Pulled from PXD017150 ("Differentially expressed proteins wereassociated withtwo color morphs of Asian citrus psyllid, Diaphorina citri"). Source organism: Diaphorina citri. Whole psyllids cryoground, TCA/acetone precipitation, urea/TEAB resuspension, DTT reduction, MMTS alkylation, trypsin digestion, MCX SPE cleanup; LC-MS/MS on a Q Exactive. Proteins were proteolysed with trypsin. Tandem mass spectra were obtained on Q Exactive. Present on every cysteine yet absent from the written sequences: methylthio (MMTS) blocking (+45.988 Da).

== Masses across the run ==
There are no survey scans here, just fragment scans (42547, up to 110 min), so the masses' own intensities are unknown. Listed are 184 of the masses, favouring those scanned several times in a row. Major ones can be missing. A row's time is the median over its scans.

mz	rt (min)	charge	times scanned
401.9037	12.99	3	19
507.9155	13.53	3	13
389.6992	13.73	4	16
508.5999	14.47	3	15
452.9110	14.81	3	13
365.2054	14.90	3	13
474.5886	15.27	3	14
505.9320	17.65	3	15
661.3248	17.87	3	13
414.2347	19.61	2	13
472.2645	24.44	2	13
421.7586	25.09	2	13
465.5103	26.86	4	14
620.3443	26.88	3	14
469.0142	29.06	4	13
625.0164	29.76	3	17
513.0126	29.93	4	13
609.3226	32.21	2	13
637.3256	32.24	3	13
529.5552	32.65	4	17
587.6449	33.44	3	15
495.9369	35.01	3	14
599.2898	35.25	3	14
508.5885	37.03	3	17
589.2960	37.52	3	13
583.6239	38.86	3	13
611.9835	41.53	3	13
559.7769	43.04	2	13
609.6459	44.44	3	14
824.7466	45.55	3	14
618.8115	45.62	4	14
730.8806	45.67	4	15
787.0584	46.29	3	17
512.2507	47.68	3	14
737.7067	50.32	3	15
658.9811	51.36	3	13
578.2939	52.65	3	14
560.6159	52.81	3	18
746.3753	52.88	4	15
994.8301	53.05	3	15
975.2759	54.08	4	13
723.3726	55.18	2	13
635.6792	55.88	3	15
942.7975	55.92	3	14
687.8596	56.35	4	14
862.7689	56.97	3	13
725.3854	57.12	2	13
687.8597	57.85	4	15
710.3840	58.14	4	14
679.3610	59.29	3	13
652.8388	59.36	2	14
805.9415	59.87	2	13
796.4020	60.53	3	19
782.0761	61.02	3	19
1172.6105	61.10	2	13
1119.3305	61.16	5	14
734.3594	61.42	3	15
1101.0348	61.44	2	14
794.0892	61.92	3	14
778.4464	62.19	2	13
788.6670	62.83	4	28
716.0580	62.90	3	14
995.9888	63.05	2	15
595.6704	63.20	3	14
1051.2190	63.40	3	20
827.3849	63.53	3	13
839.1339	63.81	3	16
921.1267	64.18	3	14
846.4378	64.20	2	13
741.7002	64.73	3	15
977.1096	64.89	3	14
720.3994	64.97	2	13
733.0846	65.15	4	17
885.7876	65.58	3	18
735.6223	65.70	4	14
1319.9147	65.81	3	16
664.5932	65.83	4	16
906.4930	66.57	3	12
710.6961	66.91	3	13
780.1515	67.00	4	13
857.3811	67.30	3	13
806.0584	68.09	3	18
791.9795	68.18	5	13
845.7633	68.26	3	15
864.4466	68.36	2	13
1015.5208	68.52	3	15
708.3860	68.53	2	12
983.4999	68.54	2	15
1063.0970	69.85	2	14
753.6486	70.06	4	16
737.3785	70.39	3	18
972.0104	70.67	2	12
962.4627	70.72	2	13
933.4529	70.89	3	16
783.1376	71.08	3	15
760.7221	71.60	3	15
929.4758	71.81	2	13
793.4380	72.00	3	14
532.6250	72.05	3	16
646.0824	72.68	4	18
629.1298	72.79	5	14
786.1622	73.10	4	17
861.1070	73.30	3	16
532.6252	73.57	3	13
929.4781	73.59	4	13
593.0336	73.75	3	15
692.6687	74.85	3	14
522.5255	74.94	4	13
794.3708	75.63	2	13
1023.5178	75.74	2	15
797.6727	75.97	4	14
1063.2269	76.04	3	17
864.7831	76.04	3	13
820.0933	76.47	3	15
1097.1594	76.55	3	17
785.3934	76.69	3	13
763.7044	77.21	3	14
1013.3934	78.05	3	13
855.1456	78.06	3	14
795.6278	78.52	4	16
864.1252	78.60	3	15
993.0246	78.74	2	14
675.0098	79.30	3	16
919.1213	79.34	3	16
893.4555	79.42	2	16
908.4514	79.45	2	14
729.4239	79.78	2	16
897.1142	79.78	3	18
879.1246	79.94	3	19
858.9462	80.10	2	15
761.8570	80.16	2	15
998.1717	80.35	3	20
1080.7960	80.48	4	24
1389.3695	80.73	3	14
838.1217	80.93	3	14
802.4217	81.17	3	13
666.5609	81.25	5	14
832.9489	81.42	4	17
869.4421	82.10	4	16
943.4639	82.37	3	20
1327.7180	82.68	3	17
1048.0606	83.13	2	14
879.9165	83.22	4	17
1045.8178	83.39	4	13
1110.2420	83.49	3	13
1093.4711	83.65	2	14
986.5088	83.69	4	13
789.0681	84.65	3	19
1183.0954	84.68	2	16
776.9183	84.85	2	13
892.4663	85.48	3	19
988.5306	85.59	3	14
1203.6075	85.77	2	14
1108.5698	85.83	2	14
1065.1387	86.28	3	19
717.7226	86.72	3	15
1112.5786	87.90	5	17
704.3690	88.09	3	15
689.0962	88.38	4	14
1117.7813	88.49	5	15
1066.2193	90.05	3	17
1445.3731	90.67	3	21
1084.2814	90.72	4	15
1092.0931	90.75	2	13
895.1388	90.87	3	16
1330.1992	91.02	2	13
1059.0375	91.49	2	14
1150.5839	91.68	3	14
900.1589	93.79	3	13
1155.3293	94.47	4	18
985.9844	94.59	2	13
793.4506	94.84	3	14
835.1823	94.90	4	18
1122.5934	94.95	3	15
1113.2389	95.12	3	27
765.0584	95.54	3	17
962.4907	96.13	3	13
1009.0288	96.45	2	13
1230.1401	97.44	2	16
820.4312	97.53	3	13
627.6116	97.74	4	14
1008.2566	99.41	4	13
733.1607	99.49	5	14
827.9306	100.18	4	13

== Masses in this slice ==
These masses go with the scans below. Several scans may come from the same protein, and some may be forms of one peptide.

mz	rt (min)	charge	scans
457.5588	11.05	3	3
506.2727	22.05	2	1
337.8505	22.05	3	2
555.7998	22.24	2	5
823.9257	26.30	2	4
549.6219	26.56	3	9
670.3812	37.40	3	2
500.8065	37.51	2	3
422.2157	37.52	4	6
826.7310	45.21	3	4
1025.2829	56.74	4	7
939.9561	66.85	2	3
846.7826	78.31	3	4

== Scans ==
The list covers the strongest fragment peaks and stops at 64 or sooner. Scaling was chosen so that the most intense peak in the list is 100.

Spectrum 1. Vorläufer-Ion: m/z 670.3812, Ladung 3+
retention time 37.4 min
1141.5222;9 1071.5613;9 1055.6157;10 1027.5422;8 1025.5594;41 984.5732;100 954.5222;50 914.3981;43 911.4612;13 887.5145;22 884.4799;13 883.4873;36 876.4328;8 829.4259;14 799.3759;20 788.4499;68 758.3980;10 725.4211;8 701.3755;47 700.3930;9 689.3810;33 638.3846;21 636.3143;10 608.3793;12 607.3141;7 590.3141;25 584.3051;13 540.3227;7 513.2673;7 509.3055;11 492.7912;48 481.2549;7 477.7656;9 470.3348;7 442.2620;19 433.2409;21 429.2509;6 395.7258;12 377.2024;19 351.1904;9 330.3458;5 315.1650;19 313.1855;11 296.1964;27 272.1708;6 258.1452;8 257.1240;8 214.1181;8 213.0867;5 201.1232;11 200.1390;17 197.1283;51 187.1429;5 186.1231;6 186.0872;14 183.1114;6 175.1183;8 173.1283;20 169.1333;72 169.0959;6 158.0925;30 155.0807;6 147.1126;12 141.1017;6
Peak identities: y9 = 984.5732; PV-CO internal = 169.1333; y7 = 788.4499; PV internal = 197.1283; b10 = 954.5222; y9++ = 492.7912; b11 = 1025.5594; b9 = 883.4873; y6 = 689.3810; b3-NH3 = 296.1964; y5 = 590.3141; y8 = 887.5145; b9-H2O++ = 433.2409; b6 = 638.3846; VT-CO internal = 173.1283; y3 = 377.2024; b4 = 442.2620; NVT internal = 315.1650; y18++ = 884.4799; y1 = 147.1126; PVVVNV internal = 608.3793; VVN internal = 313.1855; PVVVN internal = 509.3055; VT internal = 201.1232; y10 = 1055.6157; b10++ = 477.7656; VN internal = 214.1181; y2-H2O = 258.1452; b7 = 725.4211; PVSTGA internal = 513.2673; VN-CO internal = 186.1231; AP-CO internal = 141.1017; VT-H2O internal = 183.1114; AP internal = 169.0959
Interpretation: KLAEPVSTGAAPVVVNVTEK
ID confidence: 0.99
From: Fatty acid synthase (LOC113465291, A0A3Q0J0F2)

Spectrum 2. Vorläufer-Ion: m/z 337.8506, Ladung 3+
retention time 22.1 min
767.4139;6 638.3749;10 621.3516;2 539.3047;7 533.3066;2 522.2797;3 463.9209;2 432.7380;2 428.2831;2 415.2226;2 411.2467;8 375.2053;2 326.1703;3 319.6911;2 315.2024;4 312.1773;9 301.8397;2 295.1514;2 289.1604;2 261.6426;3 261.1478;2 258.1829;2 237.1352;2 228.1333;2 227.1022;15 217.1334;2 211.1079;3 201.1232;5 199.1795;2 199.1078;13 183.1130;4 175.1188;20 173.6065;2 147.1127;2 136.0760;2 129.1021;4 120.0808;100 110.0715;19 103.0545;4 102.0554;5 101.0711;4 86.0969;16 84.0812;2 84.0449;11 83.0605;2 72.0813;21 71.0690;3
Peak identities: imm. F = 120.0808; imm. V = 72.0813; y1 = 175.1188; imm. H = 110.0715; PE internal = 227.1022; PE-CO internal = 199.1078; imm. E-H2O = 84.0449; y5 = 638.3749; y2 = 312.1773; y3 = 411.2467; y4 = 539.3047; y6 = 767.4139; imm. E = 102.0554; imm. Q = 101.0711; y4-NH3 = 522.2797; y4-NH3++ = 261.6426; PEV internal = 326.1703; y5++ = 319.6911; y2-NH3 = 295.1514; a2 = 217.1334; y6-H2O++ = 375.2053; VH internal = 237.1352; VQ internal = 228.1333; y7++ = 432.7380; y5-NH3 = 621.3516
Interpretation: FPEVQVHR
ID confidence: 0.99
From: Fatty acid synthase (LOC113465291, A0A3Q0J0F2)

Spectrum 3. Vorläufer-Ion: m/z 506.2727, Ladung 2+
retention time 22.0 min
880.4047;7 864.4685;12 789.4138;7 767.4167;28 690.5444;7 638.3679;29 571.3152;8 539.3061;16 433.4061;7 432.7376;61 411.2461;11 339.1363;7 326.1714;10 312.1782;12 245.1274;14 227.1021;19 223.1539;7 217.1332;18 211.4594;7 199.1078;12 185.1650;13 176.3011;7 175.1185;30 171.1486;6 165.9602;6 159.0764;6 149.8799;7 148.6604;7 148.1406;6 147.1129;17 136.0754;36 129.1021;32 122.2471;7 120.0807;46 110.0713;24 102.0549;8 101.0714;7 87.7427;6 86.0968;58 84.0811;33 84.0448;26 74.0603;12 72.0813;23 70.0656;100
Same neutral mass as scan 2, at another charge and at about the same time. Shared peaks include that scan's y1, y2, y3, y4, y5, y6 and y7++.
Peak identities: imm. P = 70.0656; y7++ = 432.7376; imm. F = 120.0807; y1 = 175.1185; y5 = 638.3679; y6 = 767.4167; imm. E-H2O = 84.0448; imm. H = 110.0713; imm. V = 72.0813; PE internal = 227.1021; a2 = 217.1332; y4 = 539.3061; b2 = 245.1274; y2 = 312.1782; y7 = 864.4685; PE-CO internal = 199.1078; y3 = 411.2461; PEV internal = 326.1714; imm. E = 102.0549; imm. Q = 101.0714
Interpretation: FPEVQVHR
ID confidence: 0.99
From: Fatty acid synthase (LOC113465291, A0A3Q0J0F2)

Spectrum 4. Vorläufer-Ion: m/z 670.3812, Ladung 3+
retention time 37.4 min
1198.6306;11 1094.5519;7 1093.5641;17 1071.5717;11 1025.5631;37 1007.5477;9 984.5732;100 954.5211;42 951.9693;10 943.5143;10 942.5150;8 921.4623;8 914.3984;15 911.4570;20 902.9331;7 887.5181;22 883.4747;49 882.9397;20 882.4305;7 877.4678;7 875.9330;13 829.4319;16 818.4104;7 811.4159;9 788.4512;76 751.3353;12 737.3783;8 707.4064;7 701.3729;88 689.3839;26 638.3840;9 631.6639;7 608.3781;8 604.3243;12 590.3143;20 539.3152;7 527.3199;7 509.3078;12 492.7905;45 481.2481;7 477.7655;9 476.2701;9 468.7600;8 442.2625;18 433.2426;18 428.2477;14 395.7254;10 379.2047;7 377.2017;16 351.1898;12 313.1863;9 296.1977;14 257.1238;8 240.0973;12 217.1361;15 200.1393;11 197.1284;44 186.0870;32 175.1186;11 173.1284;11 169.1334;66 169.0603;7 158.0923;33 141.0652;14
The same precursor as scan 1 and at about the same time. The peaks in common include that scan's b11, y3, y5, y6, y7, y8, y9 and y9++.
Peak identities: y9 = 984.5732; y7 = 788.4512; PV-CO internal = 169.1334; b9 = 883.4747; y9++ = 492.7905; PV internal = 197.1284; b10 = 954.5211; b11 = 1025.5631; y6 = 689.3839; y8 = 887.5181; y5 = 590.3143; b4 = 442.2625; b9-H2O++ = 433.2426; y3 = 377.2017; b3-NH3 = 296.1977; PVVVN internal = 509.3078; b6 = 638.3840; y4 = 476.2701; b11-H2O = 1007.5477; b10++ = 477.7655; VVN internal = 313.1863; PVVVNV internal = 608.3781; b10-H2O++ = 468.7600; b7-H2O = 707.4064; b5 = 539.3152
Interpretation: KLAEPVSTGAAPVVVNVTEK
ID confidence: 0.99
From: Fatty acid synthase (LOC113465291, A0A3Q0J0F2)
Apparently also in the isolation window: NAAGDLEHQQIQPPQGFR, 3+, precursor 669.33. Ions: y1 = 175.1186; b2 = 186.0870; b3 = 257.1238; y6 = 701.3729; y7 = 829.4319; y8 = 942.5150; y10 = 1198.6306

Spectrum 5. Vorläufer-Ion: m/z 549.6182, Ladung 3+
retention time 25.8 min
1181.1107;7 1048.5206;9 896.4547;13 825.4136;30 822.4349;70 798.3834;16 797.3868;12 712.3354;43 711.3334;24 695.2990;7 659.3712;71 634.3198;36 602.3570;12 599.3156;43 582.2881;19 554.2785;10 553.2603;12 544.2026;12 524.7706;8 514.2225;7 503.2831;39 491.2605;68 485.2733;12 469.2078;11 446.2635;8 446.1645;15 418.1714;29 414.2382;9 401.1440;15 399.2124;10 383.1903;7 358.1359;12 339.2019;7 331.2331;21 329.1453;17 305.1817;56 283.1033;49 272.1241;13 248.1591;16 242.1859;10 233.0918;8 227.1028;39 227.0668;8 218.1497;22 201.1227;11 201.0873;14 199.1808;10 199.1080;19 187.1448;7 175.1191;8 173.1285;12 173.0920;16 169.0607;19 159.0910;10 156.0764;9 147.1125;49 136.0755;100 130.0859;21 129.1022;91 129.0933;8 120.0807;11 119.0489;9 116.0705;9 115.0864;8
Peak identities: imm. Y = 136.0755; y1-H2O = 129.1022; y7 = 659.3712; y8 = 822.4349; y1 = 147.1125; b5 = 599.3156; y5 = 503.2831; b7 = 825.4136; y2 = 218.1497; y3 = 331.2331; y1-NH3 = 130.0859; b5-NH3 = 582.2881; GVGD internal = 329.1453; VGD internal = 272.1241; y6 = 602.3570; b4 = 485.2733; QDN internal = 358.1359; y2-NH3 = 201.1227; b2 = 242.1859; y10 = 1048.5206; y4 = 446.2635; y10++ = 524.7706
Interpretation: IKQDNPEYGVGDIAK
ID confidence: 0.99
From: Uncharacterized protein LOC103524935 isoform X1 (LOC103524935, A0A1S3DUL1)

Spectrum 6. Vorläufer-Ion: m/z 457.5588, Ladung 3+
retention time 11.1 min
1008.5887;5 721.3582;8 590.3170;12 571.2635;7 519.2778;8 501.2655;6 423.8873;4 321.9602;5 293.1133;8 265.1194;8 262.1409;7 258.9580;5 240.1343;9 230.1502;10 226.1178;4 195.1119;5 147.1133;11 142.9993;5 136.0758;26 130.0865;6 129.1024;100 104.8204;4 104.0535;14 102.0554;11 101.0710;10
Peak identities: y1-H2O = 129.1024; imm. Y = 136.0758; imm. M = 104.0535; y5 = 590.3170; y1 = 147.1133; imm. E = 102.0554; imm. Q = 101.0710; b2 = 230.1502; y4 = 519.2778; y6 = 721.3582; y2 = 262.1409; y9++ = 571.2635; y1-NH3 = 130.0865; y4-H2O = 501.2655
Interpretation: TKYEQMAEKDK
ID confidence: 0.99
From: Uncharacterized protein LOC103524935 isoform X1 (LOC103524935, A0A1S3DUL1)

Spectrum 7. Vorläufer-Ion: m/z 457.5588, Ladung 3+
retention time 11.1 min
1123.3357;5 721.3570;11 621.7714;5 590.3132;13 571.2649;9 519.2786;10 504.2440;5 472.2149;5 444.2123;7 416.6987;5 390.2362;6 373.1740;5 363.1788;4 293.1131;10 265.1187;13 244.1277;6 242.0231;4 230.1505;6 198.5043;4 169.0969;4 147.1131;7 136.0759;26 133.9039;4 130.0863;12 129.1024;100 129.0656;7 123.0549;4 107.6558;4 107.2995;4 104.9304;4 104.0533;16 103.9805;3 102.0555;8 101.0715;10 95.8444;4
The same precursor as scan 6 and at about the same time. Shared peaks include that scan's b2, y1, y4, y5, y6 and y9++.
Peak identities: y1-H2O = 129.1024; imm. Y = 136.0759; imm. M = 104.0533; y5 = 590.3132; y1-NH3 = 130.0863; y6 = 721.3570; y4 = 519.2786; imm. Q = 101.0715; y9++ = 571.2649; imm. E = 102.0555; y1 = 147.1131; AEKD internal = 444.2123; b2 = 230.1505; y3 = 390.2362; y2-H2O = 244.1277; b4-H2O = 504.2440; EKD internal = 373.1740; y7-NH3++ = 416.6987
Interpretation: TKYEQMAEKDK
ID confidence: 0.99
From: Uncharacterized protein LOC103524935 isoform X1 (LOC103524935, A0A1S3DUL1)

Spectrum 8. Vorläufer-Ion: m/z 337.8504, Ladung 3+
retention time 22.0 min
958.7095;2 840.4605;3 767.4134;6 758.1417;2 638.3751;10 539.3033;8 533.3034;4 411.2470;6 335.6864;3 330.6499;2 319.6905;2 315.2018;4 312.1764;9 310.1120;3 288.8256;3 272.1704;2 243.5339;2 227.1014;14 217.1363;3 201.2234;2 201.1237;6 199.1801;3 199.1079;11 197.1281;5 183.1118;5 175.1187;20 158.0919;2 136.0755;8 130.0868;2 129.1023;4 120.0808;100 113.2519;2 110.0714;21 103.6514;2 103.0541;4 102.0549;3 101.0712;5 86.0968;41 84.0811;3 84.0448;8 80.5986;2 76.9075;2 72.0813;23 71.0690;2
The same precursor as scan 2 and at about the same time. The peaks in common include scan 2's y1, y2, y3, y4, y5, y5++ and y6.
Peak identities: imm. F = 120.0808; imm. V = 72.0813; imm. H = 110.0714; y1 = 175.1187; PE internal = 227.1014; PE-CO internal = 199.1079; y5 = 638.3751; y2 = 312.1764; y4 = 539.3033; imm. E-H2O = 84.0448; y3 = 411.2470; y6 = 767.4134; imm. Q = 101.0712; y7+++ = 288.8256; imm. E = 102.0549; a2 = 217.1363; y1-NH3 = 158.0919; y5++ = 319.6905
Interpretation: FPEVQVHR
ID confidence: 0.99
From: Fatty acid synthase (LOC113465291, A0A3Q0J0F2)

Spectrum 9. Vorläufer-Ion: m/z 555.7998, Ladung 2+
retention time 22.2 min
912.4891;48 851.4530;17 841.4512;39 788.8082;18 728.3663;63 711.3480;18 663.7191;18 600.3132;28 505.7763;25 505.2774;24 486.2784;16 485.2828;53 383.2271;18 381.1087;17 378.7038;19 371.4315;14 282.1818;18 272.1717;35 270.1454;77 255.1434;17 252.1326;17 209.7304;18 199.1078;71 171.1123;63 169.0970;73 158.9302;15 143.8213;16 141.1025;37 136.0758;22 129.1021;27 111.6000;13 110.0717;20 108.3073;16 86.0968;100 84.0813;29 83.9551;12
Peak identities: imm. L/I = 86.0968; b3 = 270.1454; PA internal = 169.0970; b2 = 199.1078; y6 = 728.3663; a2 = 171.1123; y4 = 485.2828; y8 = 912.4891; y7 = 841.4512; PA-CO internal = 141.1025; y2 = 272.1717; y5 = 600.3132; y9++ isotope = 505.7763; y9++ = 505.2774; PAI internal = 282.1818; b4 = 383.2271; y6-NH3 = 711.3480; b3-H2O = 252.1326; y2-NH3 = 255.1434
Interpretation: TPAIQDNVPR
ID confidence: 0.99
From: Fatty acid synthase (LOC113465291, A0A3Q0J0F2)

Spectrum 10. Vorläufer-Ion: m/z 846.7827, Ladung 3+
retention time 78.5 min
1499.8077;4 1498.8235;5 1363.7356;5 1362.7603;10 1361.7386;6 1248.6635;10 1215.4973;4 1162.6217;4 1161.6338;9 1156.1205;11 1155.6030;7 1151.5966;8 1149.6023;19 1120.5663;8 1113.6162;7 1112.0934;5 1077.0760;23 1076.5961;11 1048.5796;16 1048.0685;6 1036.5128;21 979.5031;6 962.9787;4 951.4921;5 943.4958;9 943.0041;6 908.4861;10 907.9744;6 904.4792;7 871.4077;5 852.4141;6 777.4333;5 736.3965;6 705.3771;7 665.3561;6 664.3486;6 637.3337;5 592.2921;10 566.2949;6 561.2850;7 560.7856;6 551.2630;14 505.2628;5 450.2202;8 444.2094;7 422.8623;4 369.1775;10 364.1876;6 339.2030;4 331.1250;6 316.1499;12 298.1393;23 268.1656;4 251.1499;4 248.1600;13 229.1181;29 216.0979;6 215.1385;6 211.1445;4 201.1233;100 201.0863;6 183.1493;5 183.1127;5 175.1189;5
Peak identities: a2 = 201.1233; b2 = 229.1181; b3-H2O = 298.1393; y10 = 1036.5128; y11 = 1149.6023; y5 = 551.2630; y2 = 248.1600; b3 = 316.1499; y12 = 1248.6635; b4-H2O = 369.1775; y4 = 450.2202; y23++ = 1155.6030; b5 = 444.2094; LT internal = 215.1385; y11-H2O++ = 566.2949; y18++ = 943.0041; y13 = 1361.7386; y9 = 979.5031; y6 = 664.3486; y20++ = 1048.0685; SAG internal = 216.0979; PL-CO internal = 183.1493; y7 = 777.4333; y22++ = 1112.0934; y14 = 1498.8235; GPL internal = 268.1656; AGPL internal = 339.2030; LH internal = 251.1499; PL internal = 211.1445
Interpretation: DISAGPLASDLHLVIGSDLLTSDTK
ID confidence: 0.99
From: Fatty acid synthase (LOC113465291, A0A3Q0J0F2)

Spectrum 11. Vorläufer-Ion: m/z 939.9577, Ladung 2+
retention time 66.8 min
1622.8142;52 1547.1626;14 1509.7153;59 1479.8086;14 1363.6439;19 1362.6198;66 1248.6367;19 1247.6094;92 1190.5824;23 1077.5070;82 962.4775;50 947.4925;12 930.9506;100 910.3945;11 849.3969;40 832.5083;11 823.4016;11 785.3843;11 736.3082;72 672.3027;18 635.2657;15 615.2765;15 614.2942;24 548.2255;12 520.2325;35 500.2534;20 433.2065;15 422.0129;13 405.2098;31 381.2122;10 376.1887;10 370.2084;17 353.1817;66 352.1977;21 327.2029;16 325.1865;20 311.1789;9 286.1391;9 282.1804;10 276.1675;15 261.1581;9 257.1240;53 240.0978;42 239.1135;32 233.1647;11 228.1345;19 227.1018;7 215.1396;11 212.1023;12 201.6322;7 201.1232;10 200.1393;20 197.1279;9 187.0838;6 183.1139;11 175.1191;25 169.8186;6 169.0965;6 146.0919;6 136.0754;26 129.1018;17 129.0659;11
Peak identities: parent-H2O++ = 930.9506; y11 = 1247.6094; y9 = 1077.5070; y6 = 736.3082; b3-NH3 = 353.1817; y12 = 1362.6198; y13 = 1509.7153; b2 = 257.1240; y14 = 1622.8142; y8 = 962.4775; b2-NH3 = 240.0978; y7 = 849.3969; y4 = 520.2325; b2-H2O = 239.1135; y3 = 405.2098; y1 = 175.1191; b5-H2O = 614.2942; y10 = 1190.5824; b3-H2O = 352.1977; b4-NH3 = 500.2534; b6-NH3 = 672.3027; b3 = 370.2084; y2 = 276.1675; LFDG internal = 433.2065; b5-NH3 = 615.2765; y5 = 635.2657; IT internal = 215.1396; b7-NH3 = 785.3843; LF-CO internal = 233.1647; LFD internal = 376.1887; DGI internal = 286.1391; IT-H2O internal = 197.1279; LF internal = 261.1581
Interpretation: QQLFDGIDLITDDETR
ID confidence: 0.99
From: Fatty acid synthase (LOC113465291, A0A3Q0J0F2)

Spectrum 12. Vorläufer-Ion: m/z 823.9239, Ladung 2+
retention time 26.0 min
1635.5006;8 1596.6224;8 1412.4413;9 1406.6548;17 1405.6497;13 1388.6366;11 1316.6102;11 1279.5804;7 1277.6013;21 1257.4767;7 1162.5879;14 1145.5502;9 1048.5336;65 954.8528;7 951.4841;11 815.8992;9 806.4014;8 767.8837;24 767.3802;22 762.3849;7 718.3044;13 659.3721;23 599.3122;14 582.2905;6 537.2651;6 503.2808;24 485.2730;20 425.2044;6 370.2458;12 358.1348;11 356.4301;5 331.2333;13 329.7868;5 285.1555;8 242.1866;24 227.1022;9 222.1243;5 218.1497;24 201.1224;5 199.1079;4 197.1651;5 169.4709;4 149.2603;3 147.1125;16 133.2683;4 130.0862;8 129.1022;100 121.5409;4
The same neutral mass as scan 5, at another charge and at about the same time. The peaks in common include scan 5's b4, b5, y1, y2, y3, y5, y7 and y10.
Peak identities: y1-H2O = 129.1022; y10 = 1048.5336; y5 = 503.2808; y14++ isotope = 767.8837; b2 = 242.1866; y2 = 218.1497; y7 = 659.3721; y14++ = 767.3802; y12 = 1277.6013; b4 = 485.2730; y13 isotope = 1406.6548; y1 = 147.1125; y11 = 1162.5879; b5 = 599.3122; y13 = 1405.6497; y3 = 331.2333; b3 = 370.2458; QDN internal = 358.1348; y13-NH3 = 1388.6366; b12 = 1316.6102; y9 = 951.4841; PE internal = 227.1022; y11-NH3 = 1145.5502; y1-NH3 = 130.0862; b5-NH3 = 582.2905; y2-NH3 = 201.1224; PE-CO internal = 199.1079
Interpretation: IKQDNPEYGVGDIAK
ID confidence: 0.99
From: Uncharacterized protein LOC103524935 isoform X1 (LOC103524935, A0A1S3DUL1)

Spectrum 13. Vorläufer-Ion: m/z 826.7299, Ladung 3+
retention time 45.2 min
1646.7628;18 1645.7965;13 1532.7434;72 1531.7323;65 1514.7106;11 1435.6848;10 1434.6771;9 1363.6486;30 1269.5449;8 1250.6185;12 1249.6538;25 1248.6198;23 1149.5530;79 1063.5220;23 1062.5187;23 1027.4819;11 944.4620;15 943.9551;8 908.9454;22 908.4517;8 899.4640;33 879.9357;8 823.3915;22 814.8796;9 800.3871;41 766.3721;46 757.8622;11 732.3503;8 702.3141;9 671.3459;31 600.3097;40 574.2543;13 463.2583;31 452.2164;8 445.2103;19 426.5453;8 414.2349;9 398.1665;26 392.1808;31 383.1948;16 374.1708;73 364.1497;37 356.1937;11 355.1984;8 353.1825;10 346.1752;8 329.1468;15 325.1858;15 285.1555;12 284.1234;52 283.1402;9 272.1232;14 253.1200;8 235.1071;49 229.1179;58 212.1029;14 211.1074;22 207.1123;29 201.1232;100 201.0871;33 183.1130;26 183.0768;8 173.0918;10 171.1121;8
Peak identities: a2 = 201.1232; y11 = 1149.5530; b3-H2O = 374.1708; y15 isotope = 1532.7434; y15 = 1531.7323; b2 = 229.1179; PAD internal = 284.1234; YA internal = 235.1071; y15++ = 766.3721; y8 = 800.3871; y6 = 600.3097; YAE internal = 364.1497; y9 = 899.4640; AE internal = 201.0871; b3 = 392.1808; y7 = 671.3459; y13 = 1363.6486; YA-CO internal = 207.1123; NPAD internal = 398.1665; y10 = 1062.5187; y10 isotope = 1063.5220; y12 = 1248.6198; y16++ = 823.3915; b2-H2O = 211.1074; b4-H2O = 445.2103; PADV internal = 383.1948; AEAG internal = 329.1468; INP internal = 325.1858; AEA internal = 272.1232; NP internal = 212.1029; b5-H2O = 574.2543; GIN internal = 285.1555; AGIN internal = 356.1937; y15-NH3++ = 757.8622; y15-NH3 = 1514.7106; AE-CO internal = 173.0918; y14 isotope = 1435.6848; y14 = 1434.6771; NPA internal = 283.1402; y16-NH3++ = 814.8796; b7-H2O = 702.3141; GI internal = 171.1121; AE-H2O internal = 183.0768; y18++ = 908.4517; y17++ = 879.9357
Interpretation: EVYAEAGINPADVSYVEAHGTGTK
ID confidence: 0.99
From: Fatty acid synthase (LOC113465291, A0A3Q0J0F2)

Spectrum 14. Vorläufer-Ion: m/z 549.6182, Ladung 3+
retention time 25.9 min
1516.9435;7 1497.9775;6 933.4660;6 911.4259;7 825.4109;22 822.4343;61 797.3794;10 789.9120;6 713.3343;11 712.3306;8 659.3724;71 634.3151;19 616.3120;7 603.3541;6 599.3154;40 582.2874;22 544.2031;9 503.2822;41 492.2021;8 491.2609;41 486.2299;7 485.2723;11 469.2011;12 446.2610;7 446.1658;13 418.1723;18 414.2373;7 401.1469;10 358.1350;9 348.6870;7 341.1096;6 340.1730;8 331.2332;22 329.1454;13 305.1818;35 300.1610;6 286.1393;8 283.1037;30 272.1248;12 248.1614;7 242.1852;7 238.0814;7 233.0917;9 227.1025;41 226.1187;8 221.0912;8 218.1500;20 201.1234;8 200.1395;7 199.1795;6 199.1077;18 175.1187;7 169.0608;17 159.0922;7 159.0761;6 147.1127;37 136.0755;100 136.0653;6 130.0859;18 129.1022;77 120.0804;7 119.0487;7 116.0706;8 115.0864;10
The same precursor as scan 5 and at about the same time. The peaks in common include scan 5's b7, y1, y2, y3, y4, y5, y7 and y8.
Peak identities: imm. Y = 136.0755; y1-H2O = 129.1022; y7 = 659.3724; y8 = 822.4343; PE internal = 227.1025; y5 = 503.2822; b5 = 599.3154; y1 = 147.1127; y3 = 331.2332; b5-NH3 = 582.2874; b7 = 825.4109; y2 = 218.1500; PE-CO internal = 199.1077; y1-NH3 = 130.0859; GVGD internal = 329.1454; VGD internal = 272.1248; b4 = 485.2723; QDN internal = 358.1350; b6-NH3++ = 340.1730; y2-NH3 = 201.1234; YG internal = 221.0912; GDI internal = 286.1393; b6++ = 348.6870; y4 = 446.2610; b2 = 242.1852; b8-NH3++ = 486.2299; y2-H2O = 200.1395; b5++ = 300.1610; y9-H2O = 933.4660
Interpretation: IKQDNPEYGVGDIAK
ID confidence: 0.99
From: Uncharacterized protein LOC103524935 isoform X1 (LOC103524935, A0A1S3DUL1)

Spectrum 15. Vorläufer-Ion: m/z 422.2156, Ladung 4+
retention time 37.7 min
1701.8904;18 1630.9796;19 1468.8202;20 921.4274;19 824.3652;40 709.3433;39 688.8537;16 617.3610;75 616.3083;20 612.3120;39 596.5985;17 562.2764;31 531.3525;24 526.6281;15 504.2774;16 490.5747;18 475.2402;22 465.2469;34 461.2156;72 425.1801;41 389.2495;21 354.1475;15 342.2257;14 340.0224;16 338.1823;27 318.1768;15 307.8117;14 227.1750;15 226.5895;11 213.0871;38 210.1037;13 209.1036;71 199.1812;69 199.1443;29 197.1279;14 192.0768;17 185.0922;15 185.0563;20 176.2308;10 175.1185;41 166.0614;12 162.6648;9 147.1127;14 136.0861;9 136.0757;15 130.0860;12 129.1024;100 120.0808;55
Peak identities: none made
Interpretation: none found

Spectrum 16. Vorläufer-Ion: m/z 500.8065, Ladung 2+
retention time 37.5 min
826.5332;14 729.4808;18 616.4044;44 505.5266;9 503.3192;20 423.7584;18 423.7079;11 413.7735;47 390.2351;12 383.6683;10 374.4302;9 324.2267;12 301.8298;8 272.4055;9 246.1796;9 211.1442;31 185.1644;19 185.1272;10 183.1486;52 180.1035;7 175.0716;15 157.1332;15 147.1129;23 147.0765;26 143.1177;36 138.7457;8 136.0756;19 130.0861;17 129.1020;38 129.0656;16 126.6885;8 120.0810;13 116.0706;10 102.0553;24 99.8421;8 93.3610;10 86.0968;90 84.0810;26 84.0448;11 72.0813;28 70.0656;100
Peak identities: imm. P = 70.0656; imm. L/I = 86.0968; PL-CO internal = 183.1486; y8++ = 413.7735; y6 = 616.4044; y1-H2O = 129.1020; PL internal = 211.1442; imm. V = 72.0813; imm. K-NH3 = 84.0810; a2 = 147.0765; y1 = 147.1129; y5 = 503.3192; y7 = 729.4808; y1-NH3 = 130.0861; b2 = 175.0716; y8 = 826.5332; y4 = 390.2351; PLL internal = 324.2267; y2 = 246.1796
Interpretation: SSPLLLGSVK
ID confidence: 0.99
From: Fatty acid synthase (LOC113465291, A0A3Q0J0F2)

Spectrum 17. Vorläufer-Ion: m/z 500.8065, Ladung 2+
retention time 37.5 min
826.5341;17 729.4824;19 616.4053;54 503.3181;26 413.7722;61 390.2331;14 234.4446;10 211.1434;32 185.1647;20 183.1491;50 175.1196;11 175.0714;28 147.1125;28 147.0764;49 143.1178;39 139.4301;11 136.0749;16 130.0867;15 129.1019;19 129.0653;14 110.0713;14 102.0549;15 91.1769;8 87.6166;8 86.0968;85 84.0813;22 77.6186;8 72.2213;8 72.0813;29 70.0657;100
The same precursor as scan 16 and at about the same time. Recurring here: that scan's b2, y1, y4, y5, y6, y7, y8 and y8++.
Peak identities: imm. P = 70.0657; imm. L/I = 86.0968; y8++ = 413.7722; y6 = 616.4053; PL-CO internal = 183.1491; a2 = 147.0764; PL internal = 211.1434; imm. V = 72.0813; y1 = 147.1125; b2 = 175.0714; y5 = 503.3181; imm. K-NH3 = 84.0813; y1-H2O = 129.1019; y7 = 729.4824; y8 = 826.5341; y1-NH3 = 130.0867; y4 = 390.2331
Interpretation: SSPLLLGSVK
ID confidence: 0.99
From: Fatty acid synthase (LOC113465291, A0A3Q0J0F2)

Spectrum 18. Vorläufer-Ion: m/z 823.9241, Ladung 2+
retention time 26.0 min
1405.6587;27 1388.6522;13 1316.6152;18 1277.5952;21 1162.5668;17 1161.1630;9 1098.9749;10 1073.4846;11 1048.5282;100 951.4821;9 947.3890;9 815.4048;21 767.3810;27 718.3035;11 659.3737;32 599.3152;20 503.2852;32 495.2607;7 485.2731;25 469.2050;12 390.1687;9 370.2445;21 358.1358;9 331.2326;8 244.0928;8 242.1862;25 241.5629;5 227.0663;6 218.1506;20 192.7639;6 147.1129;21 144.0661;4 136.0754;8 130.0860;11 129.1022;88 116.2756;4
The same precursor as scan 12 and at about the same time. Recurring here: scan 12's y5, y7, y9, y10, y11, y12, y13 and y14++.
Peak identities: y10 = 1048.5282; y1-H2O = 129.1022; y7 = 659.3737; y5 = 503.2852; y13 = 1405.6587; y14++ = 767.3810; b4 = 485.2731; b2 = 242.1862; y1 = 147.1129; y12 = 1277.5952; b3 = 370.2445; parent-NH3++ = 815.4048; b5 = 599.3152; y2 = 218.1506; b12 = 1316.6152; y11 = 1162.5668; y13-NH3 = 1388.6522; y1-NH3 = 130.0860; QDN internal = 358.1358; PEY internal = 390.1687; y9 = 951.4821; imm. Y = 136.0754; QD internal = 244.0928; y3 = 331.2326
Interpretation: IKQDNPEYGVGDIAK
ID confidence: 0.99
From: Uncharacterized protein LOC103524935 isoform X1 (LOC103524935, A0A1S3DUL1)

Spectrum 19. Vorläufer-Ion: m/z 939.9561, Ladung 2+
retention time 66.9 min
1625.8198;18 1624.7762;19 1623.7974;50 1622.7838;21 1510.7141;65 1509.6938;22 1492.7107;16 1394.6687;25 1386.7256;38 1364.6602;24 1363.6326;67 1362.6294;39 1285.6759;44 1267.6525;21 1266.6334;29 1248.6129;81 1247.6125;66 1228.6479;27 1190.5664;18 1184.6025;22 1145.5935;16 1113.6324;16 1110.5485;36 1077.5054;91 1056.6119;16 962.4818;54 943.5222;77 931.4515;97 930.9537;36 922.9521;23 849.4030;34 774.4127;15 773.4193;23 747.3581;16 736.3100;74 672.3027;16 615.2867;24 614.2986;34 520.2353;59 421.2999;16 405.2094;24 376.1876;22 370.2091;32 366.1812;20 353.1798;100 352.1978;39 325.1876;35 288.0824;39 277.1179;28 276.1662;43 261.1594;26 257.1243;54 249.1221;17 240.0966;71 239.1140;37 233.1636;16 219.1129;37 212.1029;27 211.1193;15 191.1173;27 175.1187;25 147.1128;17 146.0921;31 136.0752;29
The same precursor as scan 11 and at about the same time. Shared peaks include scan 11's y6, y7, y8, y9, y11, y12, y13 and y14.
Peak identities: b3-NH3 = 353.1798; parent-NH3++ = 931.4515; y9 = 1077.5054; y11 isotope = 1248.6129; y6 = 736.3100; b2-NH3 = 240.0966; y11 = 1247.6125; y4 = 520.2353; y8 = 962.4818; b2 = 257.1243; y2 = 276.1662; b3-H2O = 352.1978; y12 = 1362.6294; b2-H2O = 239.1140; parent-H2O++ = 930.9537; y7 = 849.4030; b5-H2O = 614.2986; b3 = 370.2091; LF internal = 261.1594; y1 = 175.1187; y3 = 405.2094; y13 = 1509.6938; LFD internal = 376.1876; y14 = 1622.7838; b6-NH3 = 672.3027; LF-CO internal = 233.1636
Interpretation: QQLFDGIDLITDDETR
ID confidence: 0.99
From: Fatty acid synthase (LOC113465291, A0A3Q0J0F2)
Apparently also in the isolation window: DGDVVQGVYSLVEADGTR, 2+, precursor 940.46. Ions: b3 = 288.0824; y7 = 747.3581; y10 = 1110.5485; y12 = 1266.6334

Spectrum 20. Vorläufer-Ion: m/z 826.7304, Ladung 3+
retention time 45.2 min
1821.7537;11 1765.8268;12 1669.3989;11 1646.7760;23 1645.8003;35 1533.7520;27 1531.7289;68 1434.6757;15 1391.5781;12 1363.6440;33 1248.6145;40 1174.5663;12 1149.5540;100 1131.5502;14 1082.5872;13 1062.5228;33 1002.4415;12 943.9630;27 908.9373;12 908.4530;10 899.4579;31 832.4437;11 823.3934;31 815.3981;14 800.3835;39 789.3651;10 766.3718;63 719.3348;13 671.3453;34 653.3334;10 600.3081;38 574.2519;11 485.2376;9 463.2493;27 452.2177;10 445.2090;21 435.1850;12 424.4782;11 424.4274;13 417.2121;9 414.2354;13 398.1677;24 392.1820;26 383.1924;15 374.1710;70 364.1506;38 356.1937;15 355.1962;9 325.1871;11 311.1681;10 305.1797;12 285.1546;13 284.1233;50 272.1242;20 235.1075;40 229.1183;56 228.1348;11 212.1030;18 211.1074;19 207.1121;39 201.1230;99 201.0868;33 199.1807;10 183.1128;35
The same precursor as scan 13 and at about the same time. Shared peaks include scan 13's y11, y12, y13, y14, y15, y15++, y16++ and y18++.
Peak identities: y11 = 1149.5540; a2 = 201.1230; b3-H2O = 374.1710; y15 = 1531.7289; y15++ = 766.3718; b2 = 229.1183; PAD internal = 284.1233; YA internal = 235.1075; y12 = 1248.6145; YA-CO internal = 207.1121; y8 = 800.3835; YAE internal = 364.1506; y6 = 600.3081; y16 = 1645.8003; y7 = 671.3453; y13 = 1363.6440; AE internal = 201.0868; y10 = 1062.5228; y9 = 899.4579; y16++ = 823.3934; y5 = 463.2493; y19++ = 943.9630; b3 = 392.1820; NPAD internal = 398.1677; b4-H2O = 445.2090; AEA internal = 272.1242; b2-H2O = 211.1074; NP internal = 212.1030; AGIN internal = 356.1937; y14 = 1434.6757; PADV internal = 383.1924; b8-H2O = 815.3981; y11-H2O = 1131.5502; GIN internal = 285.1546; YAEA internal = 435.1850; y3 = 305.1797; INP internal = 325.1871; b5-H2O = 574.2519; IN internal = 228.1348; y18++ = 908.4530; y7-H2O = 653.3334
Interpretation: EVYAEAGINPADVSYVEAHGTGTK
ID confidence: 0.99
From: Fatty acid synthase (LOC113465291, A0A3Q0J0F2)

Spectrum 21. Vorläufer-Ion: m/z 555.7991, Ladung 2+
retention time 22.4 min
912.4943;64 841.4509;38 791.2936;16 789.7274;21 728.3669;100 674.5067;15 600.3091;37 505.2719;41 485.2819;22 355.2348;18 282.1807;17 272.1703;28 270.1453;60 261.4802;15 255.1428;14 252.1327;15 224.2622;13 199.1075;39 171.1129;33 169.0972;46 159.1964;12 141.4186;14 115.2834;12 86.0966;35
Same precursor as scan 9 and at about the same time. Shared peaks include scan 9's b3, y2, y4, y5, y6, y7, y8 and y9++.
Peak identities: y6 = 728.3669; y8 = 912.4943; b3 = 270.1453; PA internal = 169.0972; y9++ = 505.2719; b2 = 199.1075; y7 = 841.4509; y5 = 600.3091; imm. L/I = 86.0966; a2 = 171.1129; y2 = 272.1703; y4 = 485.2819; PAI internal = 282.1807; b3-H2O = 252.1327; y2-NH3 = 255.1428
Interpretation: TPAIQDNVPR
ID confidence: 0.99
From: Fatty acid synthase (LOC113465291, A0A3Q0J0F2)

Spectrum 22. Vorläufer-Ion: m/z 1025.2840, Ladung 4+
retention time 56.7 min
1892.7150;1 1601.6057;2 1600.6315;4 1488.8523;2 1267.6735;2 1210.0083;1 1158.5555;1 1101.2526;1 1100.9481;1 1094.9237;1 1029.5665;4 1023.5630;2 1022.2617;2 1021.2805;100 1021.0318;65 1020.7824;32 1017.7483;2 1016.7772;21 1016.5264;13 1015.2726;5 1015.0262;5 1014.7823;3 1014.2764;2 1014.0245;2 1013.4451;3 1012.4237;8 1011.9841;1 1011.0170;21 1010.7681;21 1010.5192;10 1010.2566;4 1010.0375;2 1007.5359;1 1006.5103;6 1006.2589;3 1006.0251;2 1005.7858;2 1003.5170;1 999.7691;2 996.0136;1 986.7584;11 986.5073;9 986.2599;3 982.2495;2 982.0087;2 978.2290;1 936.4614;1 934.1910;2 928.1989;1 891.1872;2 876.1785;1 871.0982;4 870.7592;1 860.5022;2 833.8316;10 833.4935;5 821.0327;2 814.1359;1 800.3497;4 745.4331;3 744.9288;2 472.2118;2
Peak identities: none made
Interpretation: unknown

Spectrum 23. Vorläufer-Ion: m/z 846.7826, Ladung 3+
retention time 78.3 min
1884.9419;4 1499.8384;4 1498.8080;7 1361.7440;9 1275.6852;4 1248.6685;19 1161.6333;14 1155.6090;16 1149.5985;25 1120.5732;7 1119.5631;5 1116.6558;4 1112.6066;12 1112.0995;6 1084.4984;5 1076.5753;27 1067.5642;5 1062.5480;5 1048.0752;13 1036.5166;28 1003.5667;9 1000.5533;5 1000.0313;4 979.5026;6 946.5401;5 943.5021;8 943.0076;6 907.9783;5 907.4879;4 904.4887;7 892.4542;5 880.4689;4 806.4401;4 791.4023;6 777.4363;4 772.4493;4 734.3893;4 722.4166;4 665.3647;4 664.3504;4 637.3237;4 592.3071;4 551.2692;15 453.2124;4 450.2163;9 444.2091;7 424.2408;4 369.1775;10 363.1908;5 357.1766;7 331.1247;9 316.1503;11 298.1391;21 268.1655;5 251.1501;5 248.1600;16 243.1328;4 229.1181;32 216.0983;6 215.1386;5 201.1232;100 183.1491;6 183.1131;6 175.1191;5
The same precursor as scan 10 and at about the same time. Recurring here: scan 10's y11, y12, y13, y14, y18++, y20++, y22++ and y23++.
Peak identities: a2 = 201.1232; b2 = 229.1181; y10 = 1036.5166; y21++ = 1076.5753; y11 = 1149.5985; b3-H2O = 298.1391; y12 = 1248.6685; y2 = 248.1600; y23++ = 1155.6090; y5 = 551.2692; y20++ = 1048.0752; y22++ isotope = 1112.6066; b3 = 316.1503; b4-H2O = 369.1775; y4 = 450.2163; y13 = 1361.7440; y18++ isotope = 943.5021; y14 = 1498.8080; b5 = 444.2091; SAG internal = 216.0983; y22++ = 1112.0995; y9 = 979.5026; y18++ = 943.0076; LT internal = 215.1386; GPL internal = 268.1655; LH internal = 251.1501; y3 = 363.1908; y8 = 892.4542; y21-H2O++ = 1067.5642; y6 = 664.3504; y7 = 777.4363; SDLH internal = 453.2124; y15++ = 806.4401; y17++ = 907.4879
Interpretation: DISAGPLASDLHLVIGSDLLTSDTK
ID confidence: 0.99
From: Fatty acid synthase (LOC113465291, A0A3Q0J0F2)

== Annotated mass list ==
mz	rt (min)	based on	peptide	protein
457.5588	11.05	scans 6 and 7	TKYEQMAEKDK	Uncharacterized protein LOC103524935 isoform X1 (A0A1S3DUL1)
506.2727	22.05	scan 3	FPEVQVHR	Fatty acid synthase (A0A3Q0J0F2)
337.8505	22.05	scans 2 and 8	FPEVQVHR	Fatty acid synthase (A0A3Q0J0F2)
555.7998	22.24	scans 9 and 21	TPAIQDNVPR	Fatty acid synthase (A0A3Q0J0F2)
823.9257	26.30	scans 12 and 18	IKQDNPEYGVGDIAK	Uncharacterized protein LOC103524935 isoform X1 (A0A1S3DUL1)
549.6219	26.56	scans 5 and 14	IKQDNPEYGVGDIAK	Uncharacterized protein LOC103524935 isoform X1 (A0A1S3DUL1)
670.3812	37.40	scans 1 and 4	KLAEPVSTGAAPVVVNVTEK	Fatty acid synthase (A0A3Q0J0F2)
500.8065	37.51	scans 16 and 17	SSPLLLGSVK	Fatty acid synthase (A0A3Q0J0F2)
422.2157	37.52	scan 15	not assigned	-
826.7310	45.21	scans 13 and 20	EVYAEAGINPADVSYVEAHGTGTK	Fatty acid synthase (A0A3Q0J0F2)
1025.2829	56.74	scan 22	not assigned	-
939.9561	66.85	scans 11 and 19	QQLFDGIDLITDDETR	Fatty acid synthase (A0A3Q0J0F2)
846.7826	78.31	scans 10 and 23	DISAGPLASDLHLVIGSDLLTSDTK	Fatty acid synthase (A0A3Q0J0F2)

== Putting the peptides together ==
- Scans 1, 2, 3, 4, 8, 9, 10, 11, 13, 16, 17, 19, 20, 21 and 23: 7 peptides of Fatty acid synthase (LOC113465291, A0A3Q0J0F2). These scans cover residues 5-12, 56-71, 293-316, 335-344, 430-439, 474-498 and 549-568 of its 1651 residues.
- Scans 5, 6, 7, 12, 14 and 18: 2 peptides of Uncharacterized protein LOC103524935 isoform X1 (LOC103524935, A0A1S3DUL1). These scans cover residues 247-261 and 276-286 of its 666 residues.